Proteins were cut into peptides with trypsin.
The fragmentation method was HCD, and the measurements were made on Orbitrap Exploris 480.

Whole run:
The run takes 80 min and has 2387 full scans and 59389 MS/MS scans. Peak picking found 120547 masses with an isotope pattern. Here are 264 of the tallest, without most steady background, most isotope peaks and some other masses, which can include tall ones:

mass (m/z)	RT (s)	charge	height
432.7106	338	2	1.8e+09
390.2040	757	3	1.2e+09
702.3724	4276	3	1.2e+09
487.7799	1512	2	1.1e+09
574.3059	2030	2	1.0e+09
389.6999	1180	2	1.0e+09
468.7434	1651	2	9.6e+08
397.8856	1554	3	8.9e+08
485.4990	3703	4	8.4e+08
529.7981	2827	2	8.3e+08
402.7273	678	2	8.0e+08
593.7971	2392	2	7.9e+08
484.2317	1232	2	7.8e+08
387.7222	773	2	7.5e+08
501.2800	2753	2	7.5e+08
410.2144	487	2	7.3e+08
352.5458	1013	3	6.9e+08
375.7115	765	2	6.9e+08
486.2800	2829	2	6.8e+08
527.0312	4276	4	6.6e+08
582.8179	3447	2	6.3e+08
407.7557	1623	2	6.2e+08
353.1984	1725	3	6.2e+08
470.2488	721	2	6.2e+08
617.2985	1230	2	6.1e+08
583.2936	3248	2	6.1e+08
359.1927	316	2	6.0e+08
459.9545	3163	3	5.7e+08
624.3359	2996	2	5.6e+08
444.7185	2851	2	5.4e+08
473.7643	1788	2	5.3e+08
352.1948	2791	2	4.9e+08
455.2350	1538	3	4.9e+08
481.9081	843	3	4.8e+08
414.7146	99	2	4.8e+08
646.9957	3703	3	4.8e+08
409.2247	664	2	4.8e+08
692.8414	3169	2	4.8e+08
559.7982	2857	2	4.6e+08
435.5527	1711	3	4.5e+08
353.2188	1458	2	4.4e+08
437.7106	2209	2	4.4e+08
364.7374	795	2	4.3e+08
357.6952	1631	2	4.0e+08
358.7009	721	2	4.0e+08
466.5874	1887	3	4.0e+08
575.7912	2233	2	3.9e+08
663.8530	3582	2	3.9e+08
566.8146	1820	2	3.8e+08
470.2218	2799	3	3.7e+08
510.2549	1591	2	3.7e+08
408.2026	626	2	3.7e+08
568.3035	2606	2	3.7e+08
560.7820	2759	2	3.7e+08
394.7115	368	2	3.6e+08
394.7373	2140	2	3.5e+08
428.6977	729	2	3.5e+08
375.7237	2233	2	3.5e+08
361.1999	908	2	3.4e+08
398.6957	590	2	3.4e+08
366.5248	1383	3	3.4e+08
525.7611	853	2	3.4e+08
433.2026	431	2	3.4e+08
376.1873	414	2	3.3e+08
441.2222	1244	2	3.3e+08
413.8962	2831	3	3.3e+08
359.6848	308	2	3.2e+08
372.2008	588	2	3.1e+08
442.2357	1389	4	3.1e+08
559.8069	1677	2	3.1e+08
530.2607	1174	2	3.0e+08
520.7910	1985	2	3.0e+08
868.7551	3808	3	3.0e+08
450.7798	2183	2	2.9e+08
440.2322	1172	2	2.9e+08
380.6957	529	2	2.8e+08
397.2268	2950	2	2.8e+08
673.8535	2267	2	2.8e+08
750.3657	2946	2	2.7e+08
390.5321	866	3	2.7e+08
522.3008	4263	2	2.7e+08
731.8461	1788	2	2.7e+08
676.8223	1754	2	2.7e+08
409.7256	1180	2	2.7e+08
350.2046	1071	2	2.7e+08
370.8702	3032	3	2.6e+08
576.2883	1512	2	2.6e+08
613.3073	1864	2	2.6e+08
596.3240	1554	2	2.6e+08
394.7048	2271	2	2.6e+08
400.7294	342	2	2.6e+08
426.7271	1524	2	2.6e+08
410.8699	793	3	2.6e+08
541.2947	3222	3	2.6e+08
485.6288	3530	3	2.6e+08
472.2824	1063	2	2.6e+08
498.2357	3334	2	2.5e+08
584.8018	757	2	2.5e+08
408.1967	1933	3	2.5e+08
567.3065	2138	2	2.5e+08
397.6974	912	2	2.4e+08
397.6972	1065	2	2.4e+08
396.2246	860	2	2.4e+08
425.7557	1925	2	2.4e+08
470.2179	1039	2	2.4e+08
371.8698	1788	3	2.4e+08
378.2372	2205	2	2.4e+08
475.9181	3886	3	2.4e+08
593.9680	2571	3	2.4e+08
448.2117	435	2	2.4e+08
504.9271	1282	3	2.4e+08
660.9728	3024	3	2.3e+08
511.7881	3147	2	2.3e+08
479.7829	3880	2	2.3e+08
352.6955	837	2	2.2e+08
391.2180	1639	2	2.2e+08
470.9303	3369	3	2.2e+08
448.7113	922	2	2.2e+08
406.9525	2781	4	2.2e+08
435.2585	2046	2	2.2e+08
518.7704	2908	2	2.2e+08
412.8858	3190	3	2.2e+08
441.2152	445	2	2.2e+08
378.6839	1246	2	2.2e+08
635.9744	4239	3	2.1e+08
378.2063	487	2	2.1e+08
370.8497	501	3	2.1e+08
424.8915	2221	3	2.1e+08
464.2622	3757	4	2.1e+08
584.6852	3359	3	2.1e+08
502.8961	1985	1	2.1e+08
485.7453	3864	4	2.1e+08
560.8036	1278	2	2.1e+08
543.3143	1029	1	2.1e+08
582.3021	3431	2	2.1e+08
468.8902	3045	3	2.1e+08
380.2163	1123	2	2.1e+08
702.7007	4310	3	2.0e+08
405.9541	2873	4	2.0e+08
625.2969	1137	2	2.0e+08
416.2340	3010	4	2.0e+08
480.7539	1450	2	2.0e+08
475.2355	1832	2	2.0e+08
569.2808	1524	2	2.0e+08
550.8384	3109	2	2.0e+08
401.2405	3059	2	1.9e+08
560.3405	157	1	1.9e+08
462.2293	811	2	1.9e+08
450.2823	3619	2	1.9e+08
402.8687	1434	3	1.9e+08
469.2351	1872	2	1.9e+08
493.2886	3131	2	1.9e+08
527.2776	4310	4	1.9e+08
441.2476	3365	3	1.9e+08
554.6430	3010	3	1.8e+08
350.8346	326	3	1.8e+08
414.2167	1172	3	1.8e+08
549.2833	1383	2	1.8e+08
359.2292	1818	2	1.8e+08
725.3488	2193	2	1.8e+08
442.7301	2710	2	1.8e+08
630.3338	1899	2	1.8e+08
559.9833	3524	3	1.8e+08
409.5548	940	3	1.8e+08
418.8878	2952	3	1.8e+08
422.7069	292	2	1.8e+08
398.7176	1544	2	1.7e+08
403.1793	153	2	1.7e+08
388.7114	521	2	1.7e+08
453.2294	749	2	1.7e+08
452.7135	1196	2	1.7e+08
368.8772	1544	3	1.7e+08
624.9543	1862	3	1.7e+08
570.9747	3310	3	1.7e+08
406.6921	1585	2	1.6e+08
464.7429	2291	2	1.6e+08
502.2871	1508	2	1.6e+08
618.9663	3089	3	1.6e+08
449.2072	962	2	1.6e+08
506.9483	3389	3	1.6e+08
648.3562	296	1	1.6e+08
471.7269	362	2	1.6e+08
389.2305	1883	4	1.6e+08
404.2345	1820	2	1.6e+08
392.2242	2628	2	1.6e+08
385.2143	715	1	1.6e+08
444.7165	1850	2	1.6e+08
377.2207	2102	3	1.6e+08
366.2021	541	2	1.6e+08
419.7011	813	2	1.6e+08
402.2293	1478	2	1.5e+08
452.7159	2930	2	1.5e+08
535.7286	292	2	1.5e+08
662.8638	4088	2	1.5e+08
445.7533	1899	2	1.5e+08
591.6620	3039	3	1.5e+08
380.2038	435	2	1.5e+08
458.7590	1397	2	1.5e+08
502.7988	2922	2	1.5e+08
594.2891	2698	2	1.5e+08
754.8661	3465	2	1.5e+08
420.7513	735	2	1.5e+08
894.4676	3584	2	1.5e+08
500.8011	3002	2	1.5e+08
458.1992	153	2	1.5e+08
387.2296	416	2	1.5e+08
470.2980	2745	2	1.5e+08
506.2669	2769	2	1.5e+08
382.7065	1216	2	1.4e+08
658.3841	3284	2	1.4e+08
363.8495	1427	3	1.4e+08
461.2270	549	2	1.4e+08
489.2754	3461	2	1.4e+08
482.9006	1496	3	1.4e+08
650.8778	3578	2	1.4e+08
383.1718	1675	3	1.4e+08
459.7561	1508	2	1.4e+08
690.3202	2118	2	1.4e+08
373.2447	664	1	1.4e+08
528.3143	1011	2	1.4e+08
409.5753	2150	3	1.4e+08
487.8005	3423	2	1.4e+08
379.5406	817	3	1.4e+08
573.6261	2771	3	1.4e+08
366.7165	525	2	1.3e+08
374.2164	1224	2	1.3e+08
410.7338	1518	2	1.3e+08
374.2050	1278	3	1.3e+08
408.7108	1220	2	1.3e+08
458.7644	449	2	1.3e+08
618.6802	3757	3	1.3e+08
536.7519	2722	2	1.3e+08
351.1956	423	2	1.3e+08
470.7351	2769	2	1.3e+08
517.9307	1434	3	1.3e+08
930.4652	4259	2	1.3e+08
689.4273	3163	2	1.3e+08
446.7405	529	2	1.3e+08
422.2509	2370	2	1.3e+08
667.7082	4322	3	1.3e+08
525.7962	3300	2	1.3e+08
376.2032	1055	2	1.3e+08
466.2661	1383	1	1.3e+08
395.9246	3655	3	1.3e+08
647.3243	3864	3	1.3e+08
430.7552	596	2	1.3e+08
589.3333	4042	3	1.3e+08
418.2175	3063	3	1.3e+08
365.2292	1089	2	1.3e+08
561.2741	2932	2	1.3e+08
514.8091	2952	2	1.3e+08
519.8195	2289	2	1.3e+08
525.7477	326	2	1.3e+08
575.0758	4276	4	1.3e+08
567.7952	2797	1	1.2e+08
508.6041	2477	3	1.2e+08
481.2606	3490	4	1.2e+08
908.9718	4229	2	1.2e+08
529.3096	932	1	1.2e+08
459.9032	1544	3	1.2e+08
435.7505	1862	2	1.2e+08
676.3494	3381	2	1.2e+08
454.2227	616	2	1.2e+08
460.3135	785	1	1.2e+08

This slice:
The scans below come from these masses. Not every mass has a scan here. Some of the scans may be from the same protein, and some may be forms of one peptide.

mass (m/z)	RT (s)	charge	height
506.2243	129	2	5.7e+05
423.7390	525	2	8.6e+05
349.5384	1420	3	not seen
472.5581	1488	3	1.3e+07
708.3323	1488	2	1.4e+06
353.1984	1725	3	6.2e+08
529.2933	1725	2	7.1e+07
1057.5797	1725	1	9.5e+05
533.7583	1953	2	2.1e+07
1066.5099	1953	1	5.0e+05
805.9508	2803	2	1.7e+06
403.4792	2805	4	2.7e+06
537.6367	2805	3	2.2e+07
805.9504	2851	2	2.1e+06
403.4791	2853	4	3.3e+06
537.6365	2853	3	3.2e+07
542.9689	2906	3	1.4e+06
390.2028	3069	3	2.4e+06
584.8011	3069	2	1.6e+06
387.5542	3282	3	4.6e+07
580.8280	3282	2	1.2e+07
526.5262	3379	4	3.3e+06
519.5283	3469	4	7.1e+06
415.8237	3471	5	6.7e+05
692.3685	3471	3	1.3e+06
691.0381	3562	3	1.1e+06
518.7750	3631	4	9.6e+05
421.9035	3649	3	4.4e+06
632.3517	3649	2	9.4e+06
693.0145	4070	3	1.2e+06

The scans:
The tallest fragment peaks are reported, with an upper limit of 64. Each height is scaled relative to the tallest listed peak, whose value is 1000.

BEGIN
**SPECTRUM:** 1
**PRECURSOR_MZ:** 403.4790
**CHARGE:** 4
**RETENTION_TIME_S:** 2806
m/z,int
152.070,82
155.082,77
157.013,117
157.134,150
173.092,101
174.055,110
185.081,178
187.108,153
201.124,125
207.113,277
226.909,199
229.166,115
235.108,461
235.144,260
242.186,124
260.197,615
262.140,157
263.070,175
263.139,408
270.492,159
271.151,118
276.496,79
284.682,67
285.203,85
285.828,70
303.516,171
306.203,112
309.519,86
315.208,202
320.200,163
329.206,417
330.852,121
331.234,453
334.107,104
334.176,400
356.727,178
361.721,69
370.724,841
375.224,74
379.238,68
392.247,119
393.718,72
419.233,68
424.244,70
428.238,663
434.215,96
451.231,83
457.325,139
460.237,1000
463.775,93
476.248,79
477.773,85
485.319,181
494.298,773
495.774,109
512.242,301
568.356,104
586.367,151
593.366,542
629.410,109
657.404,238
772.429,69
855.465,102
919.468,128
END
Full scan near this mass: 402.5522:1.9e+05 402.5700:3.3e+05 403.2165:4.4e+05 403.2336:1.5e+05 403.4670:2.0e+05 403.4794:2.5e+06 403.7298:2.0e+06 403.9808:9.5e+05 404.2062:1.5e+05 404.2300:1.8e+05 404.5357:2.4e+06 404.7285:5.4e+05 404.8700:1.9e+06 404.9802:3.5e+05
Peak assignments: 242.186 is y2-H2O, 260.197 is y2, 284.682 is b5-H2O²⁺, 285.203 is b2, 320.200 is b6-H2O²⁺, 329.206 is b6²⁺, 331.234 is y3, 334.107 is AM(+15.99)D internal, 334.176 is VYA internal, 393.718 is b7-H2O²⁺, 457.325 is a4, 460.237 is b8²⁺, 485.319 is b4, 494.298 is y4, 568.356 is b5-H2O, 586.367 is b5, 593.366 is y5, 629.410 is a6, 657.404 is b6, 855.465 is b8-CH4SO, 919.468 is b8
Interpretation: RKTVTAM(+15.99)DVVYALK (near certain)

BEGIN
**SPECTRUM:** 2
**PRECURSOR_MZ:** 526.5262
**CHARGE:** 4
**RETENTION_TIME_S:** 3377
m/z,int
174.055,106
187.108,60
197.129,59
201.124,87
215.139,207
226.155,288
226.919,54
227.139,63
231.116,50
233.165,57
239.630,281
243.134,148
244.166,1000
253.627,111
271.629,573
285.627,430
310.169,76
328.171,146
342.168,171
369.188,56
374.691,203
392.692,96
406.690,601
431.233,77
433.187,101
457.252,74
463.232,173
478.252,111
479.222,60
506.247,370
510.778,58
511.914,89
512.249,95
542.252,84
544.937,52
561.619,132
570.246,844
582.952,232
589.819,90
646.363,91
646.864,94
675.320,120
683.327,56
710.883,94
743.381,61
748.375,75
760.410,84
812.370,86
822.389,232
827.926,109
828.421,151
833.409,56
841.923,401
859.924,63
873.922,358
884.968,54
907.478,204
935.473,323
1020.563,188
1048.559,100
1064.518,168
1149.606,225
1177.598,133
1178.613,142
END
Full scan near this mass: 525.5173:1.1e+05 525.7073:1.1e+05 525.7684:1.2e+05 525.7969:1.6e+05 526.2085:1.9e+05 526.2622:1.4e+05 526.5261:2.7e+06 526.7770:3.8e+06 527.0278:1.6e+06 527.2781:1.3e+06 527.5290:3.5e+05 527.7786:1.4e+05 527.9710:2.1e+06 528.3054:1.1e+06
Peak assignments: 215.139 is LE-CO internal, 226.155 is y2-H2O, 227.139 is y2-NH3, 243.134 is LE internal, 244.166 is y2, 285.627 is b4²⁺, 342.168 is b5²⁺, 369.188 is b3-CH4SO, 406.690 is b6²⁺, 433.187 is b3, 457.252 is SRVN internal, 463.232 is b7²⁺, 506.247 is b4-CH4SO, 511.914 is b11³⁺, 512.249 is b11³⁺ M+1, 542.252 is a4, 544.937 is b12³⁺, 570.246 is b4, 582.952 is b13³⁺, 589.819 is y9²⁺, 646.363 is y10²⁺, 646.864 is y10²⁺ M+1, 683.327 is b5, 710.883 is y11²⁺, 748.375 is b6-CH4SO, 812.370 is b6, 873.922 is b13²⁺
Interpretation: M(+15.99)REHLELFW(+31.99)SRVNIPK (likely)

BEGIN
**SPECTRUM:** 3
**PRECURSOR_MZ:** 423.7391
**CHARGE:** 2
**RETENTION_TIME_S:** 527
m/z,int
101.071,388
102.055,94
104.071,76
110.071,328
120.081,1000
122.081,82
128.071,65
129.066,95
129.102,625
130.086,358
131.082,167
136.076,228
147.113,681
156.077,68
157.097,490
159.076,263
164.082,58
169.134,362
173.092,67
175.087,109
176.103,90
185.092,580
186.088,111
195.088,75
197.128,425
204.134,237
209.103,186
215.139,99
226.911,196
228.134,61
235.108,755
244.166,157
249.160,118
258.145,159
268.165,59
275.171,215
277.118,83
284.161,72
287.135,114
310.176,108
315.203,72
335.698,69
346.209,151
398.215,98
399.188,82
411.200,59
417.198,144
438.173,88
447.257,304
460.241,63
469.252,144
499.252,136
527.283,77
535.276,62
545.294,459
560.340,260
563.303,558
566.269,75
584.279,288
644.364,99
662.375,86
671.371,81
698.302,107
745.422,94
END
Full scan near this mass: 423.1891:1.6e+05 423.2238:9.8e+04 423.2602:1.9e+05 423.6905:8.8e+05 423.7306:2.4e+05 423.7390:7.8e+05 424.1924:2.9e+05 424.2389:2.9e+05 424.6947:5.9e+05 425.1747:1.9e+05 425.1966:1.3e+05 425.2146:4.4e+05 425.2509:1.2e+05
Peak assignments: 101.071 is Q immonium, 129.102 is y1-H2O, 130.086 is y1-NH3, 131.082 is a2, 147.113 is y1, 159.076 is b2, 204.134 is y2, 258.145 is y3-NH3, 275.171 is y3, 287.135 is b3, 335.698 is y7-H2O²⁺, 346.209 is y4, 447.257 is y5, 560.340 is y6, 671.371 is y7-NH3, 745.422 is y8
Interpretation: TGQITAAGK (near certain)

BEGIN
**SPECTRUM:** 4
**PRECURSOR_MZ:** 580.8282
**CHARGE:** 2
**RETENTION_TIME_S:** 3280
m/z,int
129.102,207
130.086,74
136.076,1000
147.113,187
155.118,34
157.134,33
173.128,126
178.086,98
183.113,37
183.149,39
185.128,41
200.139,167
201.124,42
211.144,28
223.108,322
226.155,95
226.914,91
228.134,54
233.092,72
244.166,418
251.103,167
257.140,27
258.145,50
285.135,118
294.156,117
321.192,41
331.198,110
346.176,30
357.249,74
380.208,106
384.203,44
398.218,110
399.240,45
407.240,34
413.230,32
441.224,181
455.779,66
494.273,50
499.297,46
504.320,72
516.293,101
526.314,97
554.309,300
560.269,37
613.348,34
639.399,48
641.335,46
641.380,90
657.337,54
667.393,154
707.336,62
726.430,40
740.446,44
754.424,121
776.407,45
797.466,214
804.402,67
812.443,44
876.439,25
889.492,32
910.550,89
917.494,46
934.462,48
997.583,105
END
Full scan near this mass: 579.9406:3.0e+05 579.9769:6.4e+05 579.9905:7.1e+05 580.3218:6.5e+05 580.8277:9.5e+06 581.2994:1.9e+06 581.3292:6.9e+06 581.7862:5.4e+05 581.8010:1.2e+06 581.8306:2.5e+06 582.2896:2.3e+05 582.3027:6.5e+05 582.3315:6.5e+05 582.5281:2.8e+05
Peak assignments: 129.102 is y1-H2O, 130.086 is y1-NH3, 136.076 is Y immonium, 147.113 is y1, 226.155 is y2-H2O, 244.166 is y2, 258.145 is TVG internal, 294.156 is GVH internal, 321.192 is y5²⁺, 346.176 is b3-H2O, 357.249 is y3, 384.203 is VHF internal, 398.218 is HFL internal, 399.240 is y7²⁺, 441.224 is GVHF internal, 499.297 is y9²⁺, 504.320 is y4, 641.380 is y5, 657.337 is b6, 740.446 is y6, 776.407 is a7, 797.466 is y7, 804.402 is b7, 889.492 is a8, 917.494 is b8, 997.583 is y9
Interpretation: YTVGVHFLPK (near certain)

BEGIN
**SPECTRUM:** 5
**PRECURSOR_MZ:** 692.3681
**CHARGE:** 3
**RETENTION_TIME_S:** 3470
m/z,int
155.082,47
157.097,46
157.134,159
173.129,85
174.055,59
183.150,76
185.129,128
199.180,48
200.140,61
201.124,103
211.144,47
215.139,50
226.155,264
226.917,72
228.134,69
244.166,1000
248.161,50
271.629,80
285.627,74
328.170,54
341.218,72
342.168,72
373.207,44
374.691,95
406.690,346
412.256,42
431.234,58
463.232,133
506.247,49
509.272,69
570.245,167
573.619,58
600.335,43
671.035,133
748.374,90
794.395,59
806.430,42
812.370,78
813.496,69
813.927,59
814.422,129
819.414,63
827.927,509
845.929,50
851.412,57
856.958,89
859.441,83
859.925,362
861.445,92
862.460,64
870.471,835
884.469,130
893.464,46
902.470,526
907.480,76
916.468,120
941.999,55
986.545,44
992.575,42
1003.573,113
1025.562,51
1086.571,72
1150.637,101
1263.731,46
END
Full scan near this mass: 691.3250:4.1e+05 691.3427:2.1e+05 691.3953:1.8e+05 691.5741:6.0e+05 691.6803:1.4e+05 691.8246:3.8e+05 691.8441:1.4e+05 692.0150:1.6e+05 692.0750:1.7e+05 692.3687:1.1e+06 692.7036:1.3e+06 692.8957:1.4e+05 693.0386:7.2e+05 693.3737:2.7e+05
Peak assignments: 226.155 is y2-H2O, 244.166 is y2, 285.627 is b4²⁺, 342.168 is b5²⁺, 406.690 is b6²⁺, 463.232 is b7²⁺, 506.247 is b4-CH4SO, 570.245 is b4, 671.035 is p-CH4SO³⁺, 748.374 is b6-CH4SO, 794.395 is b12-NH3²⁺, 812.370 is b6, 813.496 is y7, 851.412 is b13-NH3²⁺, 859.925 is b13²⁺, 916.468 is b14²⁺, 986.545 is y8-NH3, 1003.573 is y8, 1150.637 is y9, 1263.731 is y10
Interpretation: M(+15.99)REHLELFW(+3.99)SRVNIPK (very likely)

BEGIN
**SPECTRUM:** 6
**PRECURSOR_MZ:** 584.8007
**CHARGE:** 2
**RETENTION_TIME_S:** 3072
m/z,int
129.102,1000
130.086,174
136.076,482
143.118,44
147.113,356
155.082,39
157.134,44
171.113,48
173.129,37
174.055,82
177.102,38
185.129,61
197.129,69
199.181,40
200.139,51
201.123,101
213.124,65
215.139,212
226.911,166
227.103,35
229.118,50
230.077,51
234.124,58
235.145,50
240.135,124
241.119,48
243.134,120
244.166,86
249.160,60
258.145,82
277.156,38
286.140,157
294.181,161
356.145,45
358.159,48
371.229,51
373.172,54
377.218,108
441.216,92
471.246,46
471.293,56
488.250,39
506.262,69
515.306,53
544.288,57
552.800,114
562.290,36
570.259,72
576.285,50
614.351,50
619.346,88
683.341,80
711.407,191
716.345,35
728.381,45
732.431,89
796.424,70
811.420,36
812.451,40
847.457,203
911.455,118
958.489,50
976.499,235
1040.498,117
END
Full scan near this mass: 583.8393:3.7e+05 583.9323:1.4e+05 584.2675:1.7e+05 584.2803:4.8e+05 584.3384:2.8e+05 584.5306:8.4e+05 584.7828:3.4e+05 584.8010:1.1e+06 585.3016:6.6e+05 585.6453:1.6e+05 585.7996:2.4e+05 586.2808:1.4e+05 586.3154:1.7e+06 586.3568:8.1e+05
Peak assignments: 129.102 is y1-H2O, 130.086 is y1-NH3, 147.113 is y1, 240.135 is b2-H2O, 241.119 is b2-NH3, 258.145 is b2, 277.156 is y2-NH3, 294.181 is y2, 356.145 is b3-NH3, 358.159 is EDL internal, 373.172 is b3, 377.218 is y3-CH4SO, 441.216 is y3, 471.246 is EDLL internal, 506.262 is y4-CH4SO, 552.800 is p-CH4SO²⁺, 570.259 is y4, 576.285 is p-NH3²⁺, 619.346 is y5-CH4SO, 683.341 is y5, 728.381 is b6, 732.431 is y6-CH4SO, 796.424 is y6, 811.420 is b7-CH4SO, 847.457 is y7-CH4SO, 911.455 is y7, 958.489 is b8-CH4SO, 976.499 is y8-CH4SO, 1040.498 is y8
Interpretation: KEDLLEM(+15.99)FK (near certain)

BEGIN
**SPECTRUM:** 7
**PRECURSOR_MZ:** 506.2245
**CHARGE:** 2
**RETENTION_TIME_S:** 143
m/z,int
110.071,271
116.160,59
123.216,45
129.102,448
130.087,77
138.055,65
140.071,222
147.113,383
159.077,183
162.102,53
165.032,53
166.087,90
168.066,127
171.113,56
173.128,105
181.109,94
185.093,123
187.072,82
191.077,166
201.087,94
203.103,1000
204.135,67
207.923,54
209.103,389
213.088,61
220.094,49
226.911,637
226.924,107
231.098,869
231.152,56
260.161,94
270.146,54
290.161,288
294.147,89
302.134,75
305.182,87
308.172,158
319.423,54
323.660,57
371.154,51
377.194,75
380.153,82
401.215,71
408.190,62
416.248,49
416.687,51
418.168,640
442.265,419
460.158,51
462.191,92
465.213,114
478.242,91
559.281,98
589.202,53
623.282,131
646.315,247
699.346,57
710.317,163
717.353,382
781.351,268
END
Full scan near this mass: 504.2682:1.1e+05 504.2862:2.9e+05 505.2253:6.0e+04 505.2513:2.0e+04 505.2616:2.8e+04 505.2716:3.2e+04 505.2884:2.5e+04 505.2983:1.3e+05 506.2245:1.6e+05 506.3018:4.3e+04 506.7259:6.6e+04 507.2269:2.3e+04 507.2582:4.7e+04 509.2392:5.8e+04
Peak assignments: 129.102 is y1-H2O, 130.087 is y1-NH3, 147.113 is y1, 203.103 is a2, 213.088 is b2-H2O, 231.098 is b2, 294.147 is y2, 302.134 is b3, 371.154 is b4-H2O, 401.215 is y4-CH4SO, 408.190 is y3, 465.213 is y4, 559.281 is y6-CH4SO, 623.282 is y6, 646.315 is y7-CH4SO, 710.317 is y7, 717.353 is y8-CH4SO, 781.351 is y8
Interpretation: TEASGTGNM(+15.99)K (near certain)

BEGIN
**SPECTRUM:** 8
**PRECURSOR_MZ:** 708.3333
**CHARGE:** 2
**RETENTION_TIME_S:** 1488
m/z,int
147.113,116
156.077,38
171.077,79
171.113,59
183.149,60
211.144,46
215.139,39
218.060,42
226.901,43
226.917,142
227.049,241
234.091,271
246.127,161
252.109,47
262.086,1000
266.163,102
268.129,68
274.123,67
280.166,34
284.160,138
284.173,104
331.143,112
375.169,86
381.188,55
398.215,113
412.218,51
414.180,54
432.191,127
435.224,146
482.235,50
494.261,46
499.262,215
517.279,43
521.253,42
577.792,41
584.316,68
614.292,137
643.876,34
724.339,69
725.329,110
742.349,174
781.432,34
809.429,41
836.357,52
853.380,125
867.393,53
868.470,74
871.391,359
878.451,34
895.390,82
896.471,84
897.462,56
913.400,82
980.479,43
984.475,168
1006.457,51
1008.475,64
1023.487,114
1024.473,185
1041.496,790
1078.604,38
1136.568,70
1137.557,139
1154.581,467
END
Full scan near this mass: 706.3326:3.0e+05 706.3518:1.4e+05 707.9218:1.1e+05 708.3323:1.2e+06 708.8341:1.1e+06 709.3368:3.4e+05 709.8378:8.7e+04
Peak assignments: 147.113 is y1, 171.113 is LG internal, 234.091 is a2, 246.127 is C(+57.02)L-CO internal, 252.109 is NH internal, 262.086 is b2, 266.163 is y2-H2O, 274.123 is C(+57.02)L internal, 284.173 is y2, 331.143 is C(+57.02)LG internal, 375.169 is b3, 381.188 is y3-NH3, 398.215 is y3, 414.180 is b4-H2O, 432.191 is b4, 482.235 is y4-NH3, 499.262 is y4, 521.253 is y9²⁺, 577.792 is y10²⁺, 614.292 is y5, 724.339 is y6-H2O, 725.329 is y6-NH3, 742.349 is y6, 853.380 is y7-H2O, 871.391 is y7, 984.475 is y8, 1023.487 is y9-H2O, 1024.473 is y9-NH3, 1041.496 is y9, 1136.568 is y10-H2O, 1137.557 is y10-NH3, 1154.581 is y10
Interpretation: TC(+57.02)LGLEQDTNHK (near certain)

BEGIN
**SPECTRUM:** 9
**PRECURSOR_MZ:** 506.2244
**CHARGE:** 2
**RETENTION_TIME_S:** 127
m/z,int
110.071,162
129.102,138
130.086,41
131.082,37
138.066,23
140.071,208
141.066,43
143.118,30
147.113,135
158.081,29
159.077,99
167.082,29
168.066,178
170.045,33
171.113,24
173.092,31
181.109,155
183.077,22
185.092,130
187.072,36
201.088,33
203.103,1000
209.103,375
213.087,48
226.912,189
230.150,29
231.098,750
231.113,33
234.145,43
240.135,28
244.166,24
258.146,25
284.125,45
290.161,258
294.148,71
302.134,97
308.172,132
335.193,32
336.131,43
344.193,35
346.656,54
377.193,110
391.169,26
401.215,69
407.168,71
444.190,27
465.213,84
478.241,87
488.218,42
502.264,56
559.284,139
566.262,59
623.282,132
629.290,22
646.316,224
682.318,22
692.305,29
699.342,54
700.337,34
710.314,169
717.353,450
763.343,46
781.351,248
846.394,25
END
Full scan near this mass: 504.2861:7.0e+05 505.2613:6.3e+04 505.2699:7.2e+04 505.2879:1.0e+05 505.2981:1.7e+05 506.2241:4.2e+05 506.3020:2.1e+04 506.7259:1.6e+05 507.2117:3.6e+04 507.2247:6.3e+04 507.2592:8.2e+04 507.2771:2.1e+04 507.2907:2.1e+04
The same precursor as scan 7 and at about the same time. Shared peaks include scan 7's b2, b3, y1, y2, y4, y6, y7 and y8.
Peak assignments: 129.102 is y1-H2O, 130.086 is y1-NH3, 131.082 is AS-CO internal, 141.066 is AS-H2O internal, 147.113 is y1, 159.077 is AS internal, 173.092 is EA-CO internal, 183.077 is EA-H2O internal, 201.088 is EA internal, 203.103 is a2, 213.087 is b2-H2O, 230.150 is y2-CH4SO, 231.098 is b2, 284.125 is b3-H2O, 294.148 is y2, 302.134 is b3, 344.193 is y3-CH4SO, 346.656 is y7-H2O²⁺, 391.169 is y3-NH3, 401.215 is y4-CH4SO, 465.213 is y4, 502.264 is y5-CH4SO, 559.284 is y6-CH4SO, 566.262 is y5, 623.282 is y6, 646.316 is y7-CH4SO, 692.305 is y7-H2O, 710.314 is y7, 717.353 is y8-CH4SO, 763.343 is y8-H2O, 781.351 is y8, 846.394 is y9-CH4SO
Interpretation: TEASGTGNM(+15.99)K (near certain)

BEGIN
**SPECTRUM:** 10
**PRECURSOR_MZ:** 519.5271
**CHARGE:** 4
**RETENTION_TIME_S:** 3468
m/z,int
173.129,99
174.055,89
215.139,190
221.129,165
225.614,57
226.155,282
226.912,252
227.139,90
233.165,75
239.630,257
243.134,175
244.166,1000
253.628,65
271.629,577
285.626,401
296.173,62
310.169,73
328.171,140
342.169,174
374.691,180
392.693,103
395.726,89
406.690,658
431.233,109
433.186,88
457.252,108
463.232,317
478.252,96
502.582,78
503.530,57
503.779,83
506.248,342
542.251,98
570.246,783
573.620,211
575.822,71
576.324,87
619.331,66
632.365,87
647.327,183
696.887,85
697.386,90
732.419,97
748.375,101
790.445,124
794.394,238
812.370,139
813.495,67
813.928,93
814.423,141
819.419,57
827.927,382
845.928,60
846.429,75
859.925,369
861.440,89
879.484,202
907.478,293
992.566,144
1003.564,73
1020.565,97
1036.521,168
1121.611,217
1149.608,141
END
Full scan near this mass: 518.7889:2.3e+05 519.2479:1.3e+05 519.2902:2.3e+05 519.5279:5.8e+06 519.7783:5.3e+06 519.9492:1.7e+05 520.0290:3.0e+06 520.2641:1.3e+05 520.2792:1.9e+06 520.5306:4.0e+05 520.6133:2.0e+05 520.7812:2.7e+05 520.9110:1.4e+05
Same neutral mass as scan 5, in a different charge state and at about the same time. Shared peaks include that scan's b5²⁺, b6, b6²⁺, b7²⁺, b13²⁺, y2, y7 and y8.
Peak assignments: 215.139 is LE-CO internal, 226.155 is y2-H2O, 227.139 is y2-NH3, 243.134 is LE internal, 244.166 is y2, 285.626 is b4²⁺, 342.169 is b5²⁺, 406.690 is b6²⁺, 433.186 is b3, 457.252 is SRVN internal, 463.232 is b7²⁺, 502.582 is b11³⁺, 503.530 is p-CH4SO⁴⁺, 503.779 is p-CH4SO⁴⁺ M+1, 506.248 is b4-CH4SO, 542.251 is a4, 570.246 is b4, 573.620 is b13³⁺, 575.822 is y9²⁺, 576.324 is y9²⁺ M+1, 619.331 is b5-CH4SO, 632.365 is y10²⁺, 696.887 is y11²⁺, 697.386 is y11²⁺ M+1, 748.375 is b6-CH4SO, 794.394 is b12-NH3²⁺, 812.370 is b6, 813.495 is y7, 859.925 is b13²⁺, 1003.564 is y8
Interpretation: M(+15.99)REHLELFW(+3.99)SRVNIPK (very likely)

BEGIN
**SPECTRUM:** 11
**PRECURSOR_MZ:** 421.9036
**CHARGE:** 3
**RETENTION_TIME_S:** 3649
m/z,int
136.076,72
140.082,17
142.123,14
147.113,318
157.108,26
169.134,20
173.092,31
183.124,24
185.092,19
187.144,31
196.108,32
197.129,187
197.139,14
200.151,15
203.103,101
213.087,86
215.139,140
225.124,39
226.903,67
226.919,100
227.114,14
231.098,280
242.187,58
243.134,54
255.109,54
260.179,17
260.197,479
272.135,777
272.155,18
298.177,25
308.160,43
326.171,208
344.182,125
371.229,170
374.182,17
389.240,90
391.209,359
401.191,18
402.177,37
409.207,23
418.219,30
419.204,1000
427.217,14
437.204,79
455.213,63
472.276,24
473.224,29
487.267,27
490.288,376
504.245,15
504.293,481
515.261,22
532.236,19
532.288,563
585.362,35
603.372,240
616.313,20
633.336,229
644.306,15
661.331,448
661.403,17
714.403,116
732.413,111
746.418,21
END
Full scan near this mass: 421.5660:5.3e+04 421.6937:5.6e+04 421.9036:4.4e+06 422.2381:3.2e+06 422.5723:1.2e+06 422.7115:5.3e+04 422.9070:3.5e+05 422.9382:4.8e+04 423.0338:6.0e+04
Peak assignments: 147.113 is y1, 187.144 is LT-CO internal, 197.129 is LT-H2O internal, 203.103 is TE-CO internal, 213.087 is TE-H2O internal, 215.139 is LT internal, 225.124 is LE-H2O internal, 231.098 is TE internal, 242.187 is y2-H2O, 243.134 is LE internal, 255.109 is b2-NH3, 260.197 is y2, 272.135 is b2, 326.171 is ELT-H2O internal, 344.182 is ELT internal, 371.229 is y3-H2O, 389.240 is y3, 391.209 is a3, 401.191 is b3-H2O, 402.177 is b3-NH3, 419.204 is b3, 472.276 is y4-H2O, 473.224 is ELTE internal, 490.288 is y4, 504.293 is a4, 515.261 is b4-NH3, 532.288 is b4, 585.362 is y5-H2O, 603.372 is y5, 633.336 is a5, 644.306 is b5-NH3, 661.331 is b5, 714.403 is y6-H2O, 732.413 is y6
Interpretation: RN(+0.98)FLELTELK (near certain)

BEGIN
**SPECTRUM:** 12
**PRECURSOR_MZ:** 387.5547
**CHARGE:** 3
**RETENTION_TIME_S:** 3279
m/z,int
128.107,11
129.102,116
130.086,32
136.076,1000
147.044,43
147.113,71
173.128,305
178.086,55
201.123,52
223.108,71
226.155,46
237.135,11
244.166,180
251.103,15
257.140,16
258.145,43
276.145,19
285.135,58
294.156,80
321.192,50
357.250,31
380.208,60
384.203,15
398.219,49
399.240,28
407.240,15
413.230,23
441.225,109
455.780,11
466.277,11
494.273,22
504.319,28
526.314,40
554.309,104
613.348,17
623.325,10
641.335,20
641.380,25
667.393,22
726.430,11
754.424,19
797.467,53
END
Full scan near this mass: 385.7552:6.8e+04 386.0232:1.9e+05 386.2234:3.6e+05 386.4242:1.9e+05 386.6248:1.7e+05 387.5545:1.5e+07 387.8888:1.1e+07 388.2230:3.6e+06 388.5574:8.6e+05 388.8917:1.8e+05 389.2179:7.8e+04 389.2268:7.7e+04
Same neutral mass as scan 4, in a different charge state and at about the same time. Shared peaks include scan 4's y1, y2, y3, y4, y5, y5²⁺, y7 and y7²⁺.
Peak assignments: 129.102 is y1-H2O, 130.086 is y1-NH3, 136.076 is Y immonium, 147.113 is y1, 173.128 is TV-CO internal, 201.123 is TV internal, 226.155 is y2-H2O, 237.135 is VH internal, 244.166 is y2, 257.140 is HF-CO internal, 258.145 is TVG internal, 285.135 is HF internal, 294.156 is GVH internal, 321.192 is y5²⁺, 357.250 is y3, 384.203 is VHF internal, 398.219 is HFL internal, 399.240 is y7²⁺, 441.225 is GVHF internal, 504.319 is y4, 641.380 is y5, 797.467 is y7
Interpretation: YTVGVHFLPK (near certain)

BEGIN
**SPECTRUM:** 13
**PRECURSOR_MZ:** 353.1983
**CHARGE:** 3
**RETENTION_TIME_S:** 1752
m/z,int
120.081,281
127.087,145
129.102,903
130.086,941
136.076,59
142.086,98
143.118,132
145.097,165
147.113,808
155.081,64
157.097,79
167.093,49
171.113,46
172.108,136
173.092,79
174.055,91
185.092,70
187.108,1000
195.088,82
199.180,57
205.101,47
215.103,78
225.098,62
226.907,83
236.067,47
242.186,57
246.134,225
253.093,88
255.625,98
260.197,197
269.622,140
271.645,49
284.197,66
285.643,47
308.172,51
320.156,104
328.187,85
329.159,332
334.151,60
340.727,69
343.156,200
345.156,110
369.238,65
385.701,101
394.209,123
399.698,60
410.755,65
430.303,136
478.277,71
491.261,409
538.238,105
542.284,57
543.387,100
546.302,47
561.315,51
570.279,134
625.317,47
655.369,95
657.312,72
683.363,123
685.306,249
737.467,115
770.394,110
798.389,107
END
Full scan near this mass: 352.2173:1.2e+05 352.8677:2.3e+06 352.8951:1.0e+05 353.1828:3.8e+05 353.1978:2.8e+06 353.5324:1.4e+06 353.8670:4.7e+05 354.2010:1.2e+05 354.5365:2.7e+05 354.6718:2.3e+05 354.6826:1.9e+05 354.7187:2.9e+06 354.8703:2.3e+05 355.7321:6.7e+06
Peak assignments: 120.081 is F immonium, 129.102 is y1-H2O, 130.086 is y1-NH3, 147.113 is y1, 205.101 is b3²⁺, 225.098 is a2, 242.186 is y2-H2O, 253.093 is b2, 260.197 is y2, 269.622 is b4²⁺, 334.151 is b5-H2O²⁺, 343.156 is b5²⁺, 399.698 is b6²⁺, 538.238 is b4, 546.302 is REFL internal, 570.279 is HREF internal, 657.312 is a5, 685.306 is b5, 770.394 is a6, 798.389 is b6
Interpretation: DHREFLIK (near certain)

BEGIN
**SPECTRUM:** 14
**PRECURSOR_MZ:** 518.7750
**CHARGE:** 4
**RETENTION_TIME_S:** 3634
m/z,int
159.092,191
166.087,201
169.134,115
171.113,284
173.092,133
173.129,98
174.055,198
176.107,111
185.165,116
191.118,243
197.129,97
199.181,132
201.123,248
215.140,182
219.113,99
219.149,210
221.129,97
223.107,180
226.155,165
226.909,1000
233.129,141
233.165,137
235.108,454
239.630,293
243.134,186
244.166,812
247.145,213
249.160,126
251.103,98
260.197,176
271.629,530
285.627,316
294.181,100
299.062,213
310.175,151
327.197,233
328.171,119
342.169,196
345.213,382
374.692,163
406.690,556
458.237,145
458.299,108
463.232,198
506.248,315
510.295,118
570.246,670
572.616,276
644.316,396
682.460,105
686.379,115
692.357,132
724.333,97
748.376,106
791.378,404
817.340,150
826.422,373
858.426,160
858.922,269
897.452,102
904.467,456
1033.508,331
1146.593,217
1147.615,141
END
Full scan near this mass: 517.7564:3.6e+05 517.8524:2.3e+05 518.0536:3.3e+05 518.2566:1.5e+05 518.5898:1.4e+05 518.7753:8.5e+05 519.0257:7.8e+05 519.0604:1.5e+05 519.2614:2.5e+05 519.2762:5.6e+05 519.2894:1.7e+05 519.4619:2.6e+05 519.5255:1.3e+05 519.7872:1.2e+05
Against scan 10, the neutral mass is about 3.01 Da lighter. Recurring here: that scan's b4, b4²⁺, b5²⁺, b6²⁺, b7²⁺ and y2. Moved by the same mass, divided by the ion's charge: that scan's b13²⁺ to 858.426, b13³⁺ to 572.616.
Peak assignments: 159.092 is W immonium, 226.155 is y2-H2O, 244.166 is y2, 285.627 is b4²⁺, 342.169 is b5²⁺, 406.690 is b6²⁺, 458.237 is SRVN(+0.98) internal, 463.232 is b7²⁺, 506.248 is b4-CH4SO, 570.246 is b4, 572.616 is b13³⁺, 686.379 is y11-H2O²⁺, 748.376 is b6-CH4SO, 858.426 is b13²⁺, 858.922 is b13²⁺ M+1
Interpretation: M(+15.99)REHLELFWSRVN(+0.98)IPK (toss-up)

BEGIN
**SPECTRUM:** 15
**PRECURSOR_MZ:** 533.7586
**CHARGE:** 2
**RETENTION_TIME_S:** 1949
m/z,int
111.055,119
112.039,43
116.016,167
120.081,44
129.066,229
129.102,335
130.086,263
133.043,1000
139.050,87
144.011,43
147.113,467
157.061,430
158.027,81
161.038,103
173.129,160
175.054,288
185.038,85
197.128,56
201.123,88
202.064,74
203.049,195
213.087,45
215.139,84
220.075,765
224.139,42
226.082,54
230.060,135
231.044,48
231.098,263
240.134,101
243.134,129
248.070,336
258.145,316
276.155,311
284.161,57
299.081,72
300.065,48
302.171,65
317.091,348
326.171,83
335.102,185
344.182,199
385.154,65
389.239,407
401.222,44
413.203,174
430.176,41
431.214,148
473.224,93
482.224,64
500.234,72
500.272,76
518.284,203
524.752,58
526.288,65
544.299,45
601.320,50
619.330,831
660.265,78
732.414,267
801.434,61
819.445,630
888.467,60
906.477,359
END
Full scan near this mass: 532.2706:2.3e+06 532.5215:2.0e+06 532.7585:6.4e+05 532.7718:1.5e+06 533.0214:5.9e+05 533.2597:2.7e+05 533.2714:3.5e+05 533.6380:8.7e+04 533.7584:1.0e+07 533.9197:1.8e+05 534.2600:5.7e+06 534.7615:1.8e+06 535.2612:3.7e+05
Peak assignments: 129.102 is y1-H2O, 130.086 is y1-NH3, 133.043 is a1, 147.113 is y1, 173.129 is SI-CO internal, 197.128 is IT-H2O internal, 201.123 is SI internal, 213.087 is TE-H2O internal, 215.139 is IT internal, 220.075 is a2, 230.060 is b2-H2O, 231.098 is TE internal, 243.134 is EL internal, 248.070 is b2, 258.145 is y2-H2O, 276.155 is y2, 284.161 is SIT-H2O internal, 302.171 is SIT internal, 317.091 is b3-H2O, 326.171 is ITE-H2O internal, 335.102 is b3, 344.182 is ITE internal, 389.239 is y3, 401.222 is y7-H2O²⁺, 430.176 is b4-H2O, 431.214 is SITE internal, 473.224 is TELE internal, 500.272 is y4-H2O, 518.284 is y4, 524.752 is p-H2O²⁺, 601.320 is y5-H2O, 619.330 is y5, 660.265 is b6-H2O, 732.414 is y6, 801.434 is y7-H2O, 819.445 is y7, 888.467 is y8-H2O, 906.477 is y8
Interpretation: C(+57.02)SSITELEK (near certain)

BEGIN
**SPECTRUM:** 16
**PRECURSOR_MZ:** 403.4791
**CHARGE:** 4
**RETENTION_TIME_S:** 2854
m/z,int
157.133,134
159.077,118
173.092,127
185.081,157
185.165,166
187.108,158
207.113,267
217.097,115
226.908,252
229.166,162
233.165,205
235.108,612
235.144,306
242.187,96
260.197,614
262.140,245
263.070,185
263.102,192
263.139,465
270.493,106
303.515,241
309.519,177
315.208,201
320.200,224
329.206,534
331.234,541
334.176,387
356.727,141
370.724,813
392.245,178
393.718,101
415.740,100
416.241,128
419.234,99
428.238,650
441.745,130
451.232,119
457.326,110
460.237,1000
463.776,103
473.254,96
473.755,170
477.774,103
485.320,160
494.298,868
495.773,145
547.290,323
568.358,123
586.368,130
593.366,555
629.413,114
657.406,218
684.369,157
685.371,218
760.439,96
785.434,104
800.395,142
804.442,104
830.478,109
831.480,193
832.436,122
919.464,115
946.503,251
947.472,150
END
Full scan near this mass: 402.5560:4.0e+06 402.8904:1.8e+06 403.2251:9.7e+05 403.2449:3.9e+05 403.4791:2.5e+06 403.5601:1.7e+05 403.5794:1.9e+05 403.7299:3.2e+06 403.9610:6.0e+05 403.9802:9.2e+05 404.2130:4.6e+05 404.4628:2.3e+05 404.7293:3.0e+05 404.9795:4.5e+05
Same precursor as scan 1. Shared peaks include that scan's b6, b6²⁺, b8, b8²⁺, y2, y3, y4 and y5.
Peak assignments: 242.187 is y2-H2O, 260.197 is y2, 320.200 is b6-H2O²⁺, 329.206 is b6²⁺, 331.234 is y3, 334.176 is VYA internal, 393.718 is b7-H2O²⁺, 457.326 is a4, 460.237 is b8²⁺, 485.320 is b4, 494.298 is y4, 568.358 is b5-H2O, 586.368 is b5, 593.366 is y5, 629.413 is a6, 657.406 is b6, 804.442 is b7, 919.464 is b8
Interpretation: RKTVTAM(+15.99)DVVYALK (near certain)

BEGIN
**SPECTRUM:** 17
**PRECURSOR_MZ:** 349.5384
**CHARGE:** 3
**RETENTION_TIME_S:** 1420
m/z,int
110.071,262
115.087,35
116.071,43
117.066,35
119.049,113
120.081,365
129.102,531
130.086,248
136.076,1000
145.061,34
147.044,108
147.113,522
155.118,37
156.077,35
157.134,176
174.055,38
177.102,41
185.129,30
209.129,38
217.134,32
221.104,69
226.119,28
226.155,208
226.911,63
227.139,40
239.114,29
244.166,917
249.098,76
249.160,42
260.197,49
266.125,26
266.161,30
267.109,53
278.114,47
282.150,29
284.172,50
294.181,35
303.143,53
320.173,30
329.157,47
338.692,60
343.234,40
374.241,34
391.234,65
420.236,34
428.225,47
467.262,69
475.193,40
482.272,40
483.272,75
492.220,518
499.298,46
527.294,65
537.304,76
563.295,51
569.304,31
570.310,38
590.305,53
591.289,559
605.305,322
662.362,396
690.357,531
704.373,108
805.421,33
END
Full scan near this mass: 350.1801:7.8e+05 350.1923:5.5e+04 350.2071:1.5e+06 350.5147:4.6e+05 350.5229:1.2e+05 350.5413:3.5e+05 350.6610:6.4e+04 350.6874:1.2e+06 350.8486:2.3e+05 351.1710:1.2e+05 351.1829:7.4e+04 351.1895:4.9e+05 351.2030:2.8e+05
Peak assignments: 129.102 is y1-H2O, 130.086 is y1-NH3, 136.076 is Y immonium, 147.113 is y1, 217.134 is b3²⁺, 226.155 is y2-H2O, 227.139 is y2-NH3, 244.166 is y2, 249.160 is a2, 329.157 is RGD internal, 343.234 is y3, 428.225 is RGDV internal, 467.262 is y8²⁺, 492.220 is YRGD internal, 605.305 is b5, 704.373 is b6
Interpretation: LYRGDVVPK (near certain)

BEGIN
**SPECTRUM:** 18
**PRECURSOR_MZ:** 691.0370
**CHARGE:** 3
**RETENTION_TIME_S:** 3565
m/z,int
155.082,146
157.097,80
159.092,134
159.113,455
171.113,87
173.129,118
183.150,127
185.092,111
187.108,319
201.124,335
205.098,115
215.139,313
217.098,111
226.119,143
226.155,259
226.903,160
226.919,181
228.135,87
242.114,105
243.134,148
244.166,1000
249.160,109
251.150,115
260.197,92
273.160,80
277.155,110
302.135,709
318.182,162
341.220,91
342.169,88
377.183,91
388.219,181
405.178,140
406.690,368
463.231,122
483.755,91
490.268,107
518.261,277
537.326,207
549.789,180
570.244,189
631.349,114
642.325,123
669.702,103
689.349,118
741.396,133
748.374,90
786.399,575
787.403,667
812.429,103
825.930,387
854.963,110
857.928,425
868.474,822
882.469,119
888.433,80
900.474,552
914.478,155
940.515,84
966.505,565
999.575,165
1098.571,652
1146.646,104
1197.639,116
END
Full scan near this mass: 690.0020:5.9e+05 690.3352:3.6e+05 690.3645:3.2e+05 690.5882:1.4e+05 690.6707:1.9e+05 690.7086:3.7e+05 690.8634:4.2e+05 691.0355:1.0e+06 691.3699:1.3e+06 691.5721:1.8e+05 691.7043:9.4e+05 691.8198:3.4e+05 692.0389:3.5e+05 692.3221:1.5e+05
Compared with scan 10, this peptide measures about 3.99 Da lighter. The peaks in common include that scan's b4, b5²⁺, b6²⁺, b7²⁺ and y2. Moved by the same mass, divided by the ion's charge: scan 10's b13²⁺ to 857.928, y8 to 999.575.
Peak assignments: 159.092 is W immonium, 217.098 is b3²⁺, 226.155 is y2-H2O, 244.166 is y2, 342.169 is b5²⁺, 406.690 is b6²⁺, 463.231 is b7²⁺, 570.244 is b4, 669.702 is p-CH4SO³⁺, 748.374 is b6-CH4SO, 857.928 is b13²⁺, 914.478 is b14²⁺, 999.575 is y8, 1146.646 is y9
Interpretation: M(+15.99)REHLELFWSRVNIPK (near certain)

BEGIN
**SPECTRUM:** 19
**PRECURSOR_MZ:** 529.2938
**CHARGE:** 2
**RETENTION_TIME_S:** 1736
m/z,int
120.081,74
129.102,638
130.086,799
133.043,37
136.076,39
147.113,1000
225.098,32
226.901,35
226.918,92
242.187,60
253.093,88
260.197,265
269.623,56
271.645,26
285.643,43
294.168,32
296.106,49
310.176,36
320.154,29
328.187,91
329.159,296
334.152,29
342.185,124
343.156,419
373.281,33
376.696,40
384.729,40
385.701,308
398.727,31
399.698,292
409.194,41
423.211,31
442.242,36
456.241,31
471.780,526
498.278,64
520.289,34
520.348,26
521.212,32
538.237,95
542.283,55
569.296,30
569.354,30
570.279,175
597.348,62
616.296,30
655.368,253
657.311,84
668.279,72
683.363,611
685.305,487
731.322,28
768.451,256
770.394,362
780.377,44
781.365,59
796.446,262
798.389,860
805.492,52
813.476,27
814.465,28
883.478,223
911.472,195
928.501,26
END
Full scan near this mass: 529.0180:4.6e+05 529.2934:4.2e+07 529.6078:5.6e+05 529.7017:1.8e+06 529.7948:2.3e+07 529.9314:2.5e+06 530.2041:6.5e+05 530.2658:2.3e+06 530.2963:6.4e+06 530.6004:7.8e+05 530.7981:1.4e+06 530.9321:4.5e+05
Same neutral mass as scan 13, in a different charge state and at about the same time. Recurring here: scan 13's b4, b4²⁺, b5, b5²⁺, b6, b6²⁺, y1 and y2.
Peak assignments: 120.081 is F immonium, 129.102 is y1-H2O, 130.086 is y1-NH3, 147.113 is y1, 225.098 is a2, 242.187 is y2-H2O, 253.093 is b2, 260.197 is y2, 269.623 is b4²⁺, 294.168 is HR internal, 334.152 is b5-H2O²⁺, 343.156 is b5²⁺, 373.281 is y3, 399.698 is b6²⁺, 409.194 is b3, 423.211 is HRE internal, 456.241 is b7²⁺, 471.780 is y7²⁺, 520.289 is p-H2O²⁺, 520.348 is y4, 521.212 is b4-NH3, 538.237 is b4, 570.279 is HREF internal, 657.311 is a5, 668.279 is b5-NH3, 685.305 is b5, 770.394 is a6, 780.377 is b6-H2O, 781.365 is b6-NH3, 798.389 is b6, 805.492 is y6, 883.478 is a7, 911.472 is b7
Interpretation: DHREFLIK (near certain)

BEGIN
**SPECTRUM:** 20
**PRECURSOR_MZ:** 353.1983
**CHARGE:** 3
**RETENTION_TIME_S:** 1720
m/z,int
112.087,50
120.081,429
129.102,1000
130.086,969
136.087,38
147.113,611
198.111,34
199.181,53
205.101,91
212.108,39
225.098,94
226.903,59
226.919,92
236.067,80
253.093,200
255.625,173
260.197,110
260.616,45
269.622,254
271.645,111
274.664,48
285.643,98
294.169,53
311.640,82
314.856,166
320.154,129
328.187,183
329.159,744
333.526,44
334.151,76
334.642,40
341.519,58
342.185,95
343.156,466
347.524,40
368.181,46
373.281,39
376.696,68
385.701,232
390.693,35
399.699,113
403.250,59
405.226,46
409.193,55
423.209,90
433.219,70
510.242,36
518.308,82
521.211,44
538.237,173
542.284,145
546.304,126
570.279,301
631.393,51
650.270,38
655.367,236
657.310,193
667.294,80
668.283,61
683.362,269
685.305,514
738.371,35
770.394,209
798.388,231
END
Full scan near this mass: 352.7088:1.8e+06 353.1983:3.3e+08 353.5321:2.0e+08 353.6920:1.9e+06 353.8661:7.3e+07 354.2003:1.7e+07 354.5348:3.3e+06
The same precursor as scan 13. Shared peaks include scan 13's b4, b4²⁺, b5, b5²⁺, b6, b6²⁺, y1 and y2.
Peak assignments: 112.087 is R-NH3 immonium, 120.081 is F immonium, 129.102 is y1-H2O, 130.086 is y1-NH3, 147.113 is y1, 205.101 is b3²⁺, 225.098 is a2, 253.093 is b2, 260.197 is y2, 260.616 is b4-H2O²⁺, 269.622 is b4²⁺, 294.169 is HR internal, 314.856 is y7³⁺, 334.151 is b5-H2O²⁺, 334.642 is b5-NH3²⁺, 343.156 is b5²⁺, 347.524 is p-NH3³⁺, 373.281 is y3, 390.693 is b6-H2O²⁺, 399.699 is b6²⁺, 403.250 is y6²⁺, 409.193 is b3, 423.209 is HRE internal, 433.219 is REF internal, 510.242 is a4, 521.211 is b4-NH3, 538.237 is b4, 546.304 is REFL internal, 570.279 is HREF internal, 657.310 is a5, 667.294 is b5-H2O, 668.283 is b5-NH3, 685.305 is b5, 770.394 is a6, 798.388 is b6
Interpretation: DHREFLIK (near certain)

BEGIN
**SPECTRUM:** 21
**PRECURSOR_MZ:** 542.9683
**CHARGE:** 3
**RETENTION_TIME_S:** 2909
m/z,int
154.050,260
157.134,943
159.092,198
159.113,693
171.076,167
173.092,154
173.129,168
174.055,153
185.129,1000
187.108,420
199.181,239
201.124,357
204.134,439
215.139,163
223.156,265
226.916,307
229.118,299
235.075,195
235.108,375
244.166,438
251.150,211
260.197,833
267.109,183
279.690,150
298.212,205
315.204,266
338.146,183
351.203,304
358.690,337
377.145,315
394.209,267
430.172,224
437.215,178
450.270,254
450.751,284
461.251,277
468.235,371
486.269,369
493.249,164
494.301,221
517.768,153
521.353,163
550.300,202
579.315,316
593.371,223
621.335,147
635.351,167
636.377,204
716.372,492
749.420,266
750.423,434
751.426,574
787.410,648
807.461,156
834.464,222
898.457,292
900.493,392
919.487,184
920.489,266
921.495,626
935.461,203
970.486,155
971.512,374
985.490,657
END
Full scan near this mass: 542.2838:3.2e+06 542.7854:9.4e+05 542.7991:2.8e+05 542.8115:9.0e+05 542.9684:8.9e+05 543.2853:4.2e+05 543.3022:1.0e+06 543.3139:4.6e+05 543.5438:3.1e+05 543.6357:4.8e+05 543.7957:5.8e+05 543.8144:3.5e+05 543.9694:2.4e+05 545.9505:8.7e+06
Peak assignments: 260.197 is y2, 468.235 is b8²⁺, 494.301 is y4, 517.768 is b9²⁺, 593.371 is y5, 807.461 is y7, 935.461 is b8, 970.486 is y8
Interpretation: RKTVTAM(+31.99)DVVYALK (toss-up)

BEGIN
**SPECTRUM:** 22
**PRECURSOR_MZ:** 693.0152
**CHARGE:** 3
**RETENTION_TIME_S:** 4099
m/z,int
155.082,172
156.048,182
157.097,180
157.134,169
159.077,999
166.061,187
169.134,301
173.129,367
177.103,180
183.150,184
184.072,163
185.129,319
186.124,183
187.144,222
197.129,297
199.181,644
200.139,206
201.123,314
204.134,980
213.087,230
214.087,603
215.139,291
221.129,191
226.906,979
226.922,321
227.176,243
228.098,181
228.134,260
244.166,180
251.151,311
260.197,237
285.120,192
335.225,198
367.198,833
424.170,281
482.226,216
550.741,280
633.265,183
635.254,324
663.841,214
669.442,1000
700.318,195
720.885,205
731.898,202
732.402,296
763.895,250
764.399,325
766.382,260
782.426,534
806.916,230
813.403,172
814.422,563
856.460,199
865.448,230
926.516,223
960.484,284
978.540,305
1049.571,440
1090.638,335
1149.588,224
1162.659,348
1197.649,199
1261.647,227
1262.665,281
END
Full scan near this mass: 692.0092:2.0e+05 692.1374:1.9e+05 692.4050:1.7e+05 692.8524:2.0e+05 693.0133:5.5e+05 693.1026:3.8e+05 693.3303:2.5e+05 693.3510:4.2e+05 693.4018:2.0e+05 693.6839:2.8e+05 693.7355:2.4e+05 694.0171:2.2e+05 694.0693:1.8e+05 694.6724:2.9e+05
Peak assignments: 159.077 is b2, 186.124 is y2-H2O, 204.134 is y2, 228.098 is b3-H2O, 285.120 is b4-H2O, 367.198 is y3, 482.226 is y4, 663.841 is y11²⁺, 731.898 is y13-CH4SO²⁺, 732.402 is y13-CH4SO²⁺ M+1, 763.895 is y13²⁺, 764.399 is y13²⁺ M+1, 782.426 is y14-CH4SO²⁺, 814.422 is y14²⁺, 1149.588 is y10-CH4SO
Interpretation: TGSGFTSLLM(+15.99)ERLSVDYGK (very likely)

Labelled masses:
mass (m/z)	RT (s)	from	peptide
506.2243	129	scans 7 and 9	TEASGTGNM(+15.99)K
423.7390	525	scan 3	TGQITAAGK
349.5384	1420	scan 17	LYRGDVVPK
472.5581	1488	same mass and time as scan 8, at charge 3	TC(+57.02)LGLEQDTNHK
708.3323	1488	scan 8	TC(+57.02)LGLEQDTNHK
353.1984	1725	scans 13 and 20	DHREFLIK
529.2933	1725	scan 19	DHREFLIK
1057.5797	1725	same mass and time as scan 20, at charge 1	DHREFLIK
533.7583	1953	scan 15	C(+57.02)SSITELEK
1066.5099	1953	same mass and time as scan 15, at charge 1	C(+57.02)SSITELEK
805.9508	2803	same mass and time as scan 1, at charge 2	RKTVTAM(+15.99)DVVYALK
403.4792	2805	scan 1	RKTVTAM(+15.99)DVVYALK
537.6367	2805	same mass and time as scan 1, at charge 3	RKTVTAM(+15.99)DVVYALK
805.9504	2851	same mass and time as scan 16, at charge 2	RKTVTAM(+15.99)DVVYALK
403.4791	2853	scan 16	RKTVTAM(+15.99)DVVYALK
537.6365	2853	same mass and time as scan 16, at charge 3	RKTVTAM(+15.99)DVVYALK
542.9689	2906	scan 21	RKTVTAM(+31.99)DVVYALK (only a guess)
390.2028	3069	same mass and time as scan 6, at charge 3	KEDLLEM(+15.99)FK
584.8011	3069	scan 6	KEDLLEM(+15.99)FK
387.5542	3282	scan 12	YTVGVHFLPK
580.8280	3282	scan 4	YTVGVHFLPK
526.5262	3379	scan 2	M(+15.99)REHLELFW(+31.99)SRVNIPK (uncertain)
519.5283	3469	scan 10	M(+15.99)REHLELFW(+3.99)SRVNIPK
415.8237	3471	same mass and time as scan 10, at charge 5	M(+15.99)REHLELFW(+3.99)SRVNIPK
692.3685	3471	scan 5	M(+15.99)REHLELFW(+3.99)SRVNIPK
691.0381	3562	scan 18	M(+15.99)REHLELFWSRVNIPK
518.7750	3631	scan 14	M(+15.99)REHLELFWSRVN(+0.98)IPK (uncertain)
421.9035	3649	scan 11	RN(+0.98)FLELTELK
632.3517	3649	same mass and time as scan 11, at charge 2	RN(+0.98)FLELTELK
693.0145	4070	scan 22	TGSGFTSLLM(+15.99)ERLSVDYGK